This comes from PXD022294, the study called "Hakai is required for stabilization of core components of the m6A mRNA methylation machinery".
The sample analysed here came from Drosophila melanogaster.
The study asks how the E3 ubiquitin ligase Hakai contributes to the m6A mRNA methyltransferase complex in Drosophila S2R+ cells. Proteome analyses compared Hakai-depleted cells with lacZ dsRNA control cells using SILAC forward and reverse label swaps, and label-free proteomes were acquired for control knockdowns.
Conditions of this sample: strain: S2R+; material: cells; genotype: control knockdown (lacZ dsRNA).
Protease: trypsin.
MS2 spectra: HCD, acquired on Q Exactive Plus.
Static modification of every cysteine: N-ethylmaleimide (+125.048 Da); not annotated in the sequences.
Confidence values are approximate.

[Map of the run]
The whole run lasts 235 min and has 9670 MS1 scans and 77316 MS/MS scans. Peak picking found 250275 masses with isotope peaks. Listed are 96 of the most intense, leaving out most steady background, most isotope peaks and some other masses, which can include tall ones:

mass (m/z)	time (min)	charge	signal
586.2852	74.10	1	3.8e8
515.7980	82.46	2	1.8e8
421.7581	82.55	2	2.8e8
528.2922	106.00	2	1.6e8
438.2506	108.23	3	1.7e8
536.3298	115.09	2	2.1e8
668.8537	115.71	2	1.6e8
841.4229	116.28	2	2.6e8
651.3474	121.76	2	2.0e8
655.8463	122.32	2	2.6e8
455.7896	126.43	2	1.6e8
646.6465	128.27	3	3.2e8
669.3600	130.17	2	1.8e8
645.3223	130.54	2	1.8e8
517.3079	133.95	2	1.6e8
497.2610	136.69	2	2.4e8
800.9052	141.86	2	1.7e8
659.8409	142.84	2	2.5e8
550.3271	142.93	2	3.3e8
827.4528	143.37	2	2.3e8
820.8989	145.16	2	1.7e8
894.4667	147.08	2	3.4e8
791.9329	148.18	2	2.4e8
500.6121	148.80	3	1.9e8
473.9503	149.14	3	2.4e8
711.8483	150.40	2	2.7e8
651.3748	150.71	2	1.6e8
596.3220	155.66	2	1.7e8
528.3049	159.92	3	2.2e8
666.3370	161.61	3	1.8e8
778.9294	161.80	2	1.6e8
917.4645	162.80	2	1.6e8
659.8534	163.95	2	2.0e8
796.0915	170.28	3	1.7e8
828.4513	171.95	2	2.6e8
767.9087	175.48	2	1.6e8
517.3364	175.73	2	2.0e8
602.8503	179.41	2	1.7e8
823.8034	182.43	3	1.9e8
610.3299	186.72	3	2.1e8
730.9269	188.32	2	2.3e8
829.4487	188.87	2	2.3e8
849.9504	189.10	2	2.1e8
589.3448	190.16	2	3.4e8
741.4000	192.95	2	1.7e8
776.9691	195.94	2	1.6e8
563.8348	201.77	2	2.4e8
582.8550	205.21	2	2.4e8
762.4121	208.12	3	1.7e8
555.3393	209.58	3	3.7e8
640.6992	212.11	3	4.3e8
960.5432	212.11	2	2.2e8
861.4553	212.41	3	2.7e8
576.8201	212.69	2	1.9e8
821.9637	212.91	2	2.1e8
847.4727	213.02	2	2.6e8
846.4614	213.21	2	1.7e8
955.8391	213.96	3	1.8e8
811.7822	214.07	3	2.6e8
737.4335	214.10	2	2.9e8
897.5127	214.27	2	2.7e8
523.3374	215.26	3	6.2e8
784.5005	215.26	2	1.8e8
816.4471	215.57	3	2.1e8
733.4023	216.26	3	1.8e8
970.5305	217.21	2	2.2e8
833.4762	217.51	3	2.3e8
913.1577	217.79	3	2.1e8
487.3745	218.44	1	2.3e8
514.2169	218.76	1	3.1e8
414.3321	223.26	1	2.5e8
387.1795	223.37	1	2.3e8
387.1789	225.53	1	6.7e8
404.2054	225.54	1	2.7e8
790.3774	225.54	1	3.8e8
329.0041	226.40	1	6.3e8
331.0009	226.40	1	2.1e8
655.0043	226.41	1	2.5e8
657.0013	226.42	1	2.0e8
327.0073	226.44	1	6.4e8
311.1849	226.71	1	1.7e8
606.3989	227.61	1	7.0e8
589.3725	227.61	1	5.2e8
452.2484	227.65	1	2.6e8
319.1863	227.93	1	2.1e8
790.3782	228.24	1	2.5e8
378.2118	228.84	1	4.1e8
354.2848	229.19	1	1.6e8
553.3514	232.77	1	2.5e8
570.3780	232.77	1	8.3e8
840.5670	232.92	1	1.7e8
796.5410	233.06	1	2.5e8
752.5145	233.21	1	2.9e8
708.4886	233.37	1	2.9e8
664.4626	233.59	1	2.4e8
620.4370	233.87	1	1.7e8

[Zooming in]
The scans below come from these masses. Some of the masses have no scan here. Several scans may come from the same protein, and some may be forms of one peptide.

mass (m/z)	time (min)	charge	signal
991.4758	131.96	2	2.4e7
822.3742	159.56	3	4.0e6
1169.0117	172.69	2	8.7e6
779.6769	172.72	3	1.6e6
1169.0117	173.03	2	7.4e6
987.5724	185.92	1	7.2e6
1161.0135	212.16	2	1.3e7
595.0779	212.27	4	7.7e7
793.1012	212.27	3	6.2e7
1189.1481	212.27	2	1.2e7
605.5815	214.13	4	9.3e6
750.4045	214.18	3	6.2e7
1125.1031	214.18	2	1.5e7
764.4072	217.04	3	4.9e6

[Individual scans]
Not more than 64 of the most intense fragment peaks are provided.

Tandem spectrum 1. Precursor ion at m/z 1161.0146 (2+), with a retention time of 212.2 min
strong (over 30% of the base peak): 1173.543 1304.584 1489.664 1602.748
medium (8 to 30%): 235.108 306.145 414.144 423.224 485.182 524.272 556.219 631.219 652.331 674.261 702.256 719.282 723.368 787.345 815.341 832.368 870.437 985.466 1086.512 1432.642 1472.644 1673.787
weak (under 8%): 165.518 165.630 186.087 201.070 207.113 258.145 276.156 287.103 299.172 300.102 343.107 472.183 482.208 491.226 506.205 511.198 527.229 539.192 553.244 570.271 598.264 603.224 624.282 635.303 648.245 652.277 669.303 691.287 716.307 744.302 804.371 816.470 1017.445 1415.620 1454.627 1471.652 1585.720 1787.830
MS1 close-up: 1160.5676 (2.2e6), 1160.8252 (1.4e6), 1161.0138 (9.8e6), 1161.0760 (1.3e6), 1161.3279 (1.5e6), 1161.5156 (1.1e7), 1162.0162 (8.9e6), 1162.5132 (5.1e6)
Likeliest peptide: YAACNAIGQMSTDFAQTFEK 99%
Fragment ions: 186.087 is internal-NA, 207.113 is a2, 235.108 is b2, 258.145 is y2-H2O, 276.156 is y2, 299.172 is internal-NAI, 300.102 is internal-AC, 306.145 is b3, 343.107 is internal-CN, 414.144 is internal-ACN, 423.224 is y3, 485.182 is internal-AACN, 524.272 is y4, 527.229 is internal-CNAI, 631.219 is b5-NH3, 635.303 is y5-NH3, 648.245 is b5, 652.331 is y5, 691.287 is a6, 702.256 is b6-NH3, 719.282 is b6, 723.368 is y6, 804.371 is a7, 815.341 is b7-NH3, 832.368 is b7, 870.437 is y7, 985.466 is y8, 1017.445 is b9, 1086.512 is y9, 1173.543 is y10, 1304.584 is y11, 1415.620 is y12-NH3, 1432.642 is y12, 1471.652 is y13-H2O, 1472.644 is y13-NH3, 1489.664 is y13, 1585.720 is y14-NH3, 1602.748 is y14, 1673.787 is y15, 1787.830 is y16

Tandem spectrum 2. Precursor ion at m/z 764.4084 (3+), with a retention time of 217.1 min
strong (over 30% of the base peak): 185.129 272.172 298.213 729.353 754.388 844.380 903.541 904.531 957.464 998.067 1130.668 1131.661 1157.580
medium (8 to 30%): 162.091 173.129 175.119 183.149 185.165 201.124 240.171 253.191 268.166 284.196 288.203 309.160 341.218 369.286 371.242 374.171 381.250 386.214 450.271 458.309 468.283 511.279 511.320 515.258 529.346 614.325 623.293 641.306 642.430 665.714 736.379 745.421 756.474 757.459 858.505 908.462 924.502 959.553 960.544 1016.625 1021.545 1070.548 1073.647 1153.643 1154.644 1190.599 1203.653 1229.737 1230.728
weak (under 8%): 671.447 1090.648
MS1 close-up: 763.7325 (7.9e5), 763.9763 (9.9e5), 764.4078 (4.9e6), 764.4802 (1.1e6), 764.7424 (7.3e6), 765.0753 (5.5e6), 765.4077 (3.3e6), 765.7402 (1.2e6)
Likeliest peptide: [Acetyl]-FHSQVIPGLLSLLDDVENPR 65%; else something else 35%
Fragment ions: 162.091 is a1, 173.129 is internal-LS-CO, 175.119 is y1, 201.124 is internal-LS, 268.166 is internal-IPG, 272.172 is y2, 284.196 is internal-GLL, 341.218 is internal-QVI, 381.250 is internal-IPGL, 386.214 is y3, 468.283 is internal-PGLLS, 511.279 is b9^2+, 515.258 is y4, 614.325 is y5, 623.293 is b5-H2O, 641.306 is b5, 729.353 is y6, 736.379 is b6-H2O, 754.388 is b6, 844.380 is y7, 908.462 is b8, 957.464 is y8, 1021.545 is b9, 1070.548 is y9, 1157.580 is y10, 1203.653 is b11-H2O

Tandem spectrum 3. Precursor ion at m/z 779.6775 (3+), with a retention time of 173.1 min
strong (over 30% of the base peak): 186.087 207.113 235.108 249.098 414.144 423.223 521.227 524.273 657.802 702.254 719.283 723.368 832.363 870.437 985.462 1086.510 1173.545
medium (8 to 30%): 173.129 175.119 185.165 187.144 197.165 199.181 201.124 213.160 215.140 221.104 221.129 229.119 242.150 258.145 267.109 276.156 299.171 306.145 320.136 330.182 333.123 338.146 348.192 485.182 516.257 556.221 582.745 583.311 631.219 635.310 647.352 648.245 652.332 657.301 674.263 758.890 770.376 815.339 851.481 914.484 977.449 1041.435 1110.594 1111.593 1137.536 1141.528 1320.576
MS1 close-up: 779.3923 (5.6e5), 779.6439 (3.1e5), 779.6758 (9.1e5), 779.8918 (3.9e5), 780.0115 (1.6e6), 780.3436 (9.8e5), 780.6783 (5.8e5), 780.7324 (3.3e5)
Against scan 1, this peptide measures about 16.00 Da heavier. Recurring here: scan 1's y3, y4, y5, y6, y7, y8, y9 and y10. Moved by the same mass: scan 1's y11 to 1320.576.
Likeliest peptide: YAACNAIGQM[Oxidation]STDFAQTFEK 99%
Fragment ions: 186.087 is internal-NA, 207.113 is a2, 235.108 is b2, 242.150 is internal-AIG, 258.145 is y2-H2O, 276.156 is y2, 299.171 is internal-NAI, 306.145 is b3, 333.123 is internal-GQM[Oxidation], 414.144 is internal-ACN, 423.223 is y3, 485.182 is internal-AACN, 524.273 is y4, 631.219 is b5-NH3, 635.310 is y5-NH3, 648.245 is b5, 652.332 is y5, 702.254 is b6-NH3, 719.283 is b6, 723.368 is y6, 815.339 is b7-NH3, 832.363 is b7, 870.437 is y7, 985.462 is y8, 1086.510 is y9, 1173.545 is y10, 1320.576 is y11

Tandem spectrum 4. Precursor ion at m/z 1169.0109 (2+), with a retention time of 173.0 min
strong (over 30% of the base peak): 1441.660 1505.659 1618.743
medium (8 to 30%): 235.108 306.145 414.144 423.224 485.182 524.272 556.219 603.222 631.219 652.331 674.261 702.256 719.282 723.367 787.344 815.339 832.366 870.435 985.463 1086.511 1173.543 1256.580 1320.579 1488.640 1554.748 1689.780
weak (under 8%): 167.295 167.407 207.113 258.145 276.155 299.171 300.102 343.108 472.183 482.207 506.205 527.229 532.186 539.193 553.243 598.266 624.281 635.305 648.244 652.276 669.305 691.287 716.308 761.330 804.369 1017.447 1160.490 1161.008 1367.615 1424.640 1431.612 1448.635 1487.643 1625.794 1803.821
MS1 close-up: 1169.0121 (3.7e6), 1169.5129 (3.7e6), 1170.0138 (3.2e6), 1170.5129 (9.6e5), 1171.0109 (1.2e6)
Same neutral mass as scan 3, at another charge and at about the same time. The peaks in common include scan 3's y4, y5, y6, y7, y8, y9, y10 and y11.
Likeliest peptide: YAACNAIGQM[Oxidation]STDFAQTFEK 99%
Fragment ions: 207.113 is a2, 235.108 is b2, 258.145 is y2-H2O, 276.155 is y2, 299.171 is internal-NAI, 300.102 is internal-AC, 306.145 is b3, 343.108 is internal-CN, 414.144 is internal-ACN, 423.224 is y3, 485.182 is internal-AACN, 524.272 is y4, 527.229 is internal-CNAI, 631.219 is b5-NH3, 635.305 is y5-NH3, 648.244 is b5, 652.276 is y11-NH3^2+, 652.331 is y5, 691.287 is a6, 702.256 is b6-NH3, 716.308 is y12-NH3^2+, 719.282 is b6, 723.367 is y6, 804.369 is a7, 815.339 is b7-NH3, 832.366 is b7, 870.435 is y7, 985.463 is y8, 1017.447 is b9, 1086.511 is y9, 1160.490 is prec-NH3^2+, 1173.543 is y10, 1256.580 is y11-CH4SO, 1320.579 is y11, 1431.612 is y12-NH3, 1441.660 is y13-CH4SO, 1448.635 is y12, 1487.643 is y13-H2O, 1488.640 is y13-NH3, 1505.659 is y13, 1554.748 is y14-CH4SO, 1618.743 is y14, 1689.780 is y15, 1803.821 is y16

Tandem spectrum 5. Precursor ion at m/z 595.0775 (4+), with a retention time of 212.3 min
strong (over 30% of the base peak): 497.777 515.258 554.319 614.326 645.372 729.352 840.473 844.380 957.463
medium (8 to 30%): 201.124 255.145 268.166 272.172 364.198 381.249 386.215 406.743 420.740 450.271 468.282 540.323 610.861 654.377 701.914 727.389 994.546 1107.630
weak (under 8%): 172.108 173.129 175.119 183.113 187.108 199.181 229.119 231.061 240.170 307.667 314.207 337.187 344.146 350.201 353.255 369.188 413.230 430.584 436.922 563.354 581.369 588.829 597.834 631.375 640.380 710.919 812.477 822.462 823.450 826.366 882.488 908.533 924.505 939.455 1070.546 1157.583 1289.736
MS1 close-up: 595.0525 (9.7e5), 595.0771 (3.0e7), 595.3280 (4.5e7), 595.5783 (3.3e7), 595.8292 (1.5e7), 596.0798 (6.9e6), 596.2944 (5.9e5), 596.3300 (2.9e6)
Likeliest peptide: KFHSQVIPGLLSLLDDVENPR 99%
Fragment ions: 173.129 is internal-LS-CO, 175.119 is y1, 183.113 is internal-LS-H2O, 201.124 is internal-LS, 229.119 is internal-LD, 231.061 is internal-DD, 255.145 is y2-NH3, 268.166 is internal-IPG, 272.172 is y2, 307.667 is y5^2+, 314.207 is internal-LLS, 344.146 is internal-LDD, 364.198 is b6^2+, 369.188 is y3-NH3, 381.249 is internal-IPGL, 386.215 is y3, 413.230 is b3, 420.740 is b7^2+, 468.282 is internal-PGLLS, 497.777 is b9^2+, 515.258 is y4, 554.319 is b10^2+, 581.369 is internal-PGLLSL, 610.861 is b11^2+, 614.326 is y5, 645.372 is b12-H2O^2+, 654.377 is b12^2+, 701.914 is b13-H2O^2+, 710.919 is b13^2+, 727.389 is b6, 729.352 is y6, 812.477 is a7, 822.462 is b7-H2O, 823.450 is b7-NH3, 826.366 is y7-H2O, 840.473 is b7, 844.380 is y7, 882.488 is b16^2+, 939.455 is y8-H2O, 957.463 is y8, 994.546 is b9, 1070.546 is y9, 1107.630 is b10, 1157.583 is y10, 1289.736 is b12-H2O

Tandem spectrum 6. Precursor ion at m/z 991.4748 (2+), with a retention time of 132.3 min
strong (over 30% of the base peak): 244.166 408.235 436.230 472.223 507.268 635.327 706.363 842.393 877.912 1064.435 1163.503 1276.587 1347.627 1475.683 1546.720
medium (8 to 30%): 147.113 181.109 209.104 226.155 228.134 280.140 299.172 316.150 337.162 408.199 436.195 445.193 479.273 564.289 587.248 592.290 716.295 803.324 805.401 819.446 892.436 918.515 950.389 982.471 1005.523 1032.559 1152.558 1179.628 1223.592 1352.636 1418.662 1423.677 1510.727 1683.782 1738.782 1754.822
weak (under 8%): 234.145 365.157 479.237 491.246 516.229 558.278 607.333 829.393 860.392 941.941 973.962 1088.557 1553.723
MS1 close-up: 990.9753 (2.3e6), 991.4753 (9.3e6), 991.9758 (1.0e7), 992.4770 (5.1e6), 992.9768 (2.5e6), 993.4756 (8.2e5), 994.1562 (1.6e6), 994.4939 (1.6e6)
Likeliest peptide: VQAHAGAALVNFSEDCPK 99%
Fragment ions: 147.113 is y1, 181.109 is internal-AH-CO, 209.104 is internal-AH, 226.155 is y2-H2O, 228.134 is b2, 244.166 is y2, 280.140 is internal-AHA, 299.172 is b3, 337.162 is internal-QAH, 408.199 is internal-QAHA, 408.235 is a4, 436.230 is b4, 472.223 is y3, 479.273 is a5, 507.268 is b5, 564.289 is b6, 587.248 is y4, 607.333 is a7, 635.327 is b7, 706.363 is b8, 716.295 is y5, 803.324 is y6, 819.446 is b9, 842.393 is y15^2+, 877.912 is y16^2+, 918.515 is b10, 941.941 is y17^2+, 950.389 is y7, 982.471 is prec-H2O^2+, 1032.559 is b11, 1064.435 is y8, 1163.503 is y9, 1179.628 is b12, 1276.587 is y10, 1347.627 is y11, 1418.662 is y12, 1475.683 is y13, 1510.727 is b15, 1546.720 is y14, 1683.782 is y15, 1738.782 is b16, 1754.822 is y16
Probably co-isolated: ISDLEAEAM[Oxidation]LSNVTEQSK (2+), giving 234.145 is y2, 316.150 is b3, 491.246 is y4, 558.278 is b5, 592.290 is y5, 805.401 is y7, 829.393 is b8, 892.436 is y8, 1005.523 is y9, 1152.558 is y10, 1223.592 is y11, 1352.636 is y12, 1423.677 is y13

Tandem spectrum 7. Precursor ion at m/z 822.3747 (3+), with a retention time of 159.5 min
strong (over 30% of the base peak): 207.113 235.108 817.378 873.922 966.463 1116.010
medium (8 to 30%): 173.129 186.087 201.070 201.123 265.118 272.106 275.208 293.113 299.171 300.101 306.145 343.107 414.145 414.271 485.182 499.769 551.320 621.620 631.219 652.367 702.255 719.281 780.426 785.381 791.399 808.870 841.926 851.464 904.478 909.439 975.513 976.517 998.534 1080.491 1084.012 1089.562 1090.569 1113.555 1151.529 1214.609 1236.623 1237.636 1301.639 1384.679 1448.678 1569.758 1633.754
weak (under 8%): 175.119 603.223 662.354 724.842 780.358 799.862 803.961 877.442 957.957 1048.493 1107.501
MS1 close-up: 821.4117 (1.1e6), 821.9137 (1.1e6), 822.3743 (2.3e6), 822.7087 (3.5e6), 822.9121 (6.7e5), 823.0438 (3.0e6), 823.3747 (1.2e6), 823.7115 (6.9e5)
Against scan 3, the neutral mass is about 128.09 Da heavier. Shared peaks include that scan's b2, b3 and b6. Shifted by that mass: that scan's y3 to 551.320 (y4 here), y4 to 652.367 (y5 here), y5 to 780.426 (y6 here), y6 to 851.464 (y7 here), y7 to 998.534 (y8 here).
Likeliest peptide: YAACNAIGQM[Oxidation]STDFAQTFEKK 99%
Fragment ions: 186.087 is internal-NA, 207.113 is a2, 235.108 is b2, 272.106 is internal-AC-CO, 275.208 is y2, 299.171 is internal-NAI, 300.101 is internal-AC, 306.145 is b3, 343.107 is internal-CN, 414.145 is internal-ACN, 485.182 is internal-AACN, 499.769 is y8^2+, 551.320 is y4, 631.219 is b5-NH3, 652.367 is y5, 702.255 is b6-NH3, 719.281 is b6, 724.842 is y12^2+, 780.358 is y13-NH3^2+, 780.426 is y6, 785.381 is y14-CH4SO^2+, 808.870 is y14-NH3^2+, 817.378 is y14^2+, 841.926 is y15-CH4SO^2+, 851.464 is y7, 873.922 is y15^2+, 877.442 is y16-CH4SO^2+, 909.439 is y16^2+, 957.957 is y17-NH3^2+, 966.463 is y17^2+, 998.534 is y8, 1048.493 is y18-CH4SO^2+, 1080.491 is y18^2+, 1084.012 is y19-CH4SO^2+, 1107.501 is y19-NH3^2+, 1113.555 is y9, 1116.010 is y19^2+, 1151.529 is y20^2+, 1214.609 is y10, 1301.639 is y11, 1384.679 is y12-CH4SO, 1448.678 is y12, 1569.758 is y14-CH4SO, 1633.754 is y14

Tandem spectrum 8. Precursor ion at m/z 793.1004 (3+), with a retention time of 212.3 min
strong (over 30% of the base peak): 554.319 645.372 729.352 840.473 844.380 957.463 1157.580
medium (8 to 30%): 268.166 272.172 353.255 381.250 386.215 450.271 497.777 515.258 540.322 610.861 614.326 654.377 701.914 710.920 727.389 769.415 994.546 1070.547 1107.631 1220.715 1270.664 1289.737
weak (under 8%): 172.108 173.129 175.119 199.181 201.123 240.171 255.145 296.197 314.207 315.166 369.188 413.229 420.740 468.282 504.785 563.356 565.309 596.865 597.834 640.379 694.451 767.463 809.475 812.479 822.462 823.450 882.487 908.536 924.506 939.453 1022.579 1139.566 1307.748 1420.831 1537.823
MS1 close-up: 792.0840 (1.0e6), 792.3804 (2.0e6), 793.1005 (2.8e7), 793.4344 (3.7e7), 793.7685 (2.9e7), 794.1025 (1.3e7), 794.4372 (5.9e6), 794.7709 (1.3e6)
Same neutral mass as scan 5, in a different charge state and at about the same time. Shared peaks include scan 5's y3, y4, y5, y6, y7, y8, y9 and y10.
Likeliest peptide: KFHSQVIPGLLSLLDDVENPR 99%
Fragment ions: 173.129 is internal-LS-CO, 175.119 is y1, 201.123 is internal-LS, 255.145 is y2-NH3, 268.166 is internal-IPG, 272.172 is y2, 296.197 is internal-LLS-H2O, 314.207 is internal-LLS, 315.166 is internal-SQV, 369.188 is y3-NH3, 381.250 is internal-IPGL, 386.215 is y3, 413.229 is b3, 420.740 is b7^2+, 468.282 is internal-PGLLS, 497.777 is b9^2+, 515.258 is y4, 554.319 is b10^2+, 610.861 is b11^2+, 614.326 is y5, 645.372 is b12-H2O^2+, 654.377 is b12^2+, 701.914 is b13-H2O^2+, 710.920 is b13^2+, 727.389 is b6, 729.352 is y6, 767.463 is b14^2+, 769.415 is y14^2+, 812.479 is a7, 822.462 is b7-H2O, 823.450 is b7-NH3, 840.473 is b7, 844.380 is y7, 882.487 is b16^2+, 939.453 is y8-H2O, 957.463 is y8, 994.546 is b9, 1070.547 is y9, 1107.631 is b10, 1139.566 is y10-H2O, 1157.580 is y10, 1220.715 is b11, 1270.664 is y11, 1289.737 is b12-H2O, 1307.748 is b12, 1420.831 is b13, 1537.823 is y14

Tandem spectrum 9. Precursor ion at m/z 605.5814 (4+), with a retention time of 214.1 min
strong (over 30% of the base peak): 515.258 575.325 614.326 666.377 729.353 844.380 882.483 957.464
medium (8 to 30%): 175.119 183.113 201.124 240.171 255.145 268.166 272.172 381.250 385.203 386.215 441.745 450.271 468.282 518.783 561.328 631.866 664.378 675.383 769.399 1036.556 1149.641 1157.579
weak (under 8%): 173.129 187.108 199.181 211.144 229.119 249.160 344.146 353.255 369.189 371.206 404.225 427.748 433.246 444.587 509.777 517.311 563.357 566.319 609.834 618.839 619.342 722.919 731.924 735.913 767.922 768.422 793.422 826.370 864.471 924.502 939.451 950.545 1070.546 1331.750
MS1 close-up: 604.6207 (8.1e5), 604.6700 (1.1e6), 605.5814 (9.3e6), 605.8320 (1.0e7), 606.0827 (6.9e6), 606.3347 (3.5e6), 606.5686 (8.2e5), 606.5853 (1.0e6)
Likeliest peptide: [Acetyl]-KFHSQVIPGLLSLLDDVENPR 50%; else something else 50%
Fragment ions: 173.129 is internal-LS-CO, 175.119 is y1, 183.113 is internal-LS-H2O, 201.124 is internal-LS, 211.144 is internal-IP, 229.119 is internal-LD, 255.145 is y2-NH3, 268.166 is internal-IPG, 272.172 is y2, 344.146 is internal-LDD, 369.189 is y3-NH3, 381.250 is internal-IPGL, 385.203 is b6^2+, 386.215 is y3, 441.745 is b7^2+, 468.282 is internal-PGLLS, 509.777 is b9-H2O^2+, 515.258 is y4, 518.783 is b9^2+, 566.319 is b10-H2O^2+, 575.325 is b10^2+, 614.326 is y5, 631.866 is b11^2+, 666.377 is b12-H2O^2+, 675.383 is b12^2+, 722.919 is b13-H2O^2+, 729.353 is y6, 731.924 is b13^2+, 769.399 is b6, 826.370 is y7-H2O, 844.380 is y7, 864.471 is b7-H2O, 882.483 is b7, 939.451 is y8-H2O, 957.464 is y8, 1036.556 is b9, 1070.546 is y9, 1149.641 is b10, 1157.579 is y10, 1331.750 is b12-H2O

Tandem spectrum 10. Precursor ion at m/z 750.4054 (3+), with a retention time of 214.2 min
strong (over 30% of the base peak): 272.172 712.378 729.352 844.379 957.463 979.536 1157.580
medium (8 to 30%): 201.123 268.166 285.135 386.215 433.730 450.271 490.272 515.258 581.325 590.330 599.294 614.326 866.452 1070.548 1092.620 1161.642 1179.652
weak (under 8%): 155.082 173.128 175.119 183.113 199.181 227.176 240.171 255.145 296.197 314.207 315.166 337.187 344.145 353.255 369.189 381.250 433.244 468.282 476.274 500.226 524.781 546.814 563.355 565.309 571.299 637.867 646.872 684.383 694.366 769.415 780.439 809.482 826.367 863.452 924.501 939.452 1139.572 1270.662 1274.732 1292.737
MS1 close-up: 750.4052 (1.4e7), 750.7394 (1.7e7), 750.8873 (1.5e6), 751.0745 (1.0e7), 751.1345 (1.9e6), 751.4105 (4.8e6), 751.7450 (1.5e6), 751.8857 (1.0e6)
Against scan 8, this peptide measures about 128.09 Da lighter. Recurring here: scan 8's y5, y6, y7, y8, y9, y10, y11 and y14^2+. Shifted by that mass, divided by the ion's charge: scan 8's b6 to 599.294 (b5 here), b7 to 712.378 (b6 here), b9 to 866.452 (b8 here), b9^2+ to 433.730 (b8^2+ here), b10 to 979.536 (b9 here).
Likeliest peptide: FHSQVIPGLLSLLDDVENPR 99%
Fragment ions: 155.082 is internal-PG, 173.128 is internal-LS-CO, 175.119 is y1, 183.113 is internal-LS-H2O, 199.181 is internal-LL-CO, 201.123 is internal-LS, 227.176 is internal-LL, 255.145 is y2-NH3, 268.166 is internal-IPG, 272.172 is y2, 285.135 is b2, 296.197 is internal-LLS-H2O, 314.207 is internal-LLS, 315.166 is internal-SQV, 344.145 is internal-LDD, 369.189 is y3-NH3, 381.250 is internal-IPGL, 386.215 is y3, 433.730 is b8^2+, 468.282 is internal-PGLLS, 490.272 is b9^2+, 500.226 is b4, 515.258 is y4, 546.814 is b10^2+, 571.299 is a5, 581.325 is b11-H2O^2+, 590.330 is b11^2+, 599.294 is b5, 614.326 is y5, 637.867 is b12-H2O^2+, 646.872 is b12^2+, 684.383 is a6, 694.366 is b6-H2O, 712.378 is b6, 729.352 is y6, 769.415 is y14^2+, 826.367 is y7-H2O, 844.379 is y7, 866.452 is b8, 939.452 is y8-H2O, 957.463 is y8, 979.536 is b9, 1070.548 is y9, 1092.620 is b10, 1139.572 is y10-H2O, 1157.580 is y10, 1161.642 is b11-H2O, 1179.652 is b11, 1270.662 is y11, 1274.732 is b12-H2O, 1292.737 is b12

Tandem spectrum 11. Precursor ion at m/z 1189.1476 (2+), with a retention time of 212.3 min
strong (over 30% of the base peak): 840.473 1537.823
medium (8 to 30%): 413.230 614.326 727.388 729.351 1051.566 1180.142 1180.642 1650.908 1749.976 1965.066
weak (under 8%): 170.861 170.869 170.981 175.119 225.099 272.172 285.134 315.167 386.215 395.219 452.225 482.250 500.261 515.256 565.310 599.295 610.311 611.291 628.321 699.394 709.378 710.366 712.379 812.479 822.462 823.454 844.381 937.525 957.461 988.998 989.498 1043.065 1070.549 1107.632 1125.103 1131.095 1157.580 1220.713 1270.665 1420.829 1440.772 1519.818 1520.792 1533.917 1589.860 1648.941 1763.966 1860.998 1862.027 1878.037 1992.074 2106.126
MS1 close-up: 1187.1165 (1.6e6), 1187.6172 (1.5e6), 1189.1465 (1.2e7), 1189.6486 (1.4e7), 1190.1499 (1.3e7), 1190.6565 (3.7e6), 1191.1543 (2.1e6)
The same neutral mass as scan 5, in a different charge state and at about the same time. The peaks in common include scan 5's y3, y4, y5, y6, y7, y8, y9 and y10.
Likeliest peptide: KFHSQVIPGLLSLLDDVENPR 99%
Fragment ions: 175.119 is y1, 225.099 is internal-HS, 272.172 is y2, 285.134 is internal-FH, 315.167 is internal-SQV, 386.215 is y3, 395.219 is b3-H2O, 413.230 is b3, 452.225 is internal-HSQV, 482.250 is b4-H2O, 500.261 is b4, 515.256 is y4, 610.311 is b5-H2O, 611.291 is b5-NH3, 614.326 is y5, 628.321 is b5, 699.394 is a6, 709.378 is b6-H2O, 710.366 is b6-NH3, 712.379 is y13-NH3^2+, 727.388 is b6, 729.351 is y6, 812.479 is a7, 822.462 is b7-H2O, 823.454 is b7-NH3, 840.473 is b7, 844.381 is y7, 937.525 is b8, 957.461 is y8, 1051.566 is y19^2+, 1070.549 is y9, 1107.632 is b10, 1125.103 is y20^2+, 1157.580 is y10, 1180.142 is prec-H2O^2+, 1180.642 is prec-NH3^2+, 1220.713 is b11, 1270.665 is y11, 1420.829 is b13, 1440.772 is y13, 1519.818 is y14-H2O, 1520.792 is y14-NH3, 1533.917 is b14, 1537.823 is y14, 1648.941 is b15, 1650.908 is y15, 1749.976 is y16, 1763.966 is b16, 1860.998 is y17-NH3, 1878.037 is y17, 1965.066 is y18, 1992.074 is b18, 2106.126 is b19

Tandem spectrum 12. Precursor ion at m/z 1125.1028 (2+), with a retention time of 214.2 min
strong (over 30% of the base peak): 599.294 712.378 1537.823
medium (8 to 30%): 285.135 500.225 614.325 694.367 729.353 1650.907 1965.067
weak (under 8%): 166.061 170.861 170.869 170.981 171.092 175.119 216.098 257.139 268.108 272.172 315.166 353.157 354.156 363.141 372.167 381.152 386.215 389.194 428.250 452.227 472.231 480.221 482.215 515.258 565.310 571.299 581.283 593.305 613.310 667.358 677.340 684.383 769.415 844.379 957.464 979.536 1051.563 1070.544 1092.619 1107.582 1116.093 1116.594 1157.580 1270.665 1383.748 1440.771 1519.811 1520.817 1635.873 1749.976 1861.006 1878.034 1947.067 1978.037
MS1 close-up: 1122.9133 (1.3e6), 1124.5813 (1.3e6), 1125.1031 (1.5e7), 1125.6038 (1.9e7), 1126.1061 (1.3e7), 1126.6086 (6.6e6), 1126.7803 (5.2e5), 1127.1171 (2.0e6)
Same neutral mass as scan 10, in a different charge state and at about the same time. Shared peaks include scan 10's y5, y6, y7, y8, y9, y10, y11 and y14^2+.
Likeliest peptide: FHSQVIPGLLSLLDDVENPR 99%
Fragment ions: 175.119 is y1, 216.098 is internal-SQ, 257.139 is a2, 272.172 is y2, 285.135 is b2, 315.166 is internal-SQV, 353.157 is internal-HSQ, 354.156 is b3-H2O, 372.167 is b3, 386.215 is y3, 428.250 is internal-SQVI, 452.227 is internal-HSQV, 472.231 is a4, 482.215 is b4-H2O, 500.225 is b4, 515.258 is y4, 571.299 is a5, 581.283 is b5-H2O, 599.294 is b5, 614.325 is y5, 684.383 is a6, 694.367 is b6-H2O, 712.378 is b6, 729.353 is y6, 769.415 is y14^2+, 844.379 is y7, 957.464 is y8, 979.536 is b9, 1051.563 is y19^2+, 1070.544 is y9, 1092.619 is b10, 1116.093 is prec-H2O^2+, 1116.594 is prec-NH3^2+, 1157.580 is y10, 1270.665 is y11, 1383.748 is y12, 1440.771 is y13, 1519.811 is y14-H2O, 1520.817 is y14-H2O isotope, 1537.823 is y14, 1635.873 is b15, 1650.907 is y15, 1749.976 is y16, 1861.006 is y17-NH3, 1878.034 is y17, 1947.067 is y18-H2O, 1965.067 is y18, 1978.037 is b18

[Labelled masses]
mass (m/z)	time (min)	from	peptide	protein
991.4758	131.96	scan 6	VQAHAGAALVNFSEDCPK	Karybeta3
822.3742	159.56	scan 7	YAACNAIGQM[Oxidation]STDFAQTFEKK	Karybeta3
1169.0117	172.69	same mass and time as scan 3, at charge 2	YAACNAIGQM[Oxidation]STDFAQTFEK	Karybeta3
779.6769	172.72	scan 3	YAACNAIGQM[Oxidation]STDFAQTFEK	Karybeta3
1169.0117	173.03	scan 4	YAACNAIGQM[Oxidation]STDFAQTFEK	Karybeta3
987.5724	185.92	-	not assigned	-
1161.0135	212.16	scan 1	YAACNAIGQMSTDFAQTFEK	Karybeta3
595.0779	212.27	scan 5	KFHSQVIPGLLSLLDDVENPR	Karybeta3
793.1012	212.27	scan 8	KFHSQVIPGLLSLLDDVENPR	Karybeta3
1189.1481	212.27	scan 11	KFHSQVIPGLLSLLDDVENPR	Karybeta3
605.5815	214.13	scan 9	[Acetyl]-KFHSQVIPGLLSLLDDVENPR (only a guess)	Karybeta3, if the peptide is right
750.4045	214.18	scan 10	FHSQVIPGLLSLLDDVENPR	Karybeta3
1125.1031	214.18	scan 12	FHSQVIPGLLSLLDDVENPR	Karybeta3
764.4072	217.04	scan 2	[Acetyl]-FHSQVIPGLLSLLDDVENPR (uncertain)	Karybeta3, if the peptide is right

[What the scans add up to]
- Scans 1, 3, 4, 5, 6, 7, 8, 10, 11 and 12: 5 peptides of FI07923p (Karybeta3, Q9VN44). These scans cover residues 418-476 of its 1105 residues. Scans 2 and 9 may belong here too.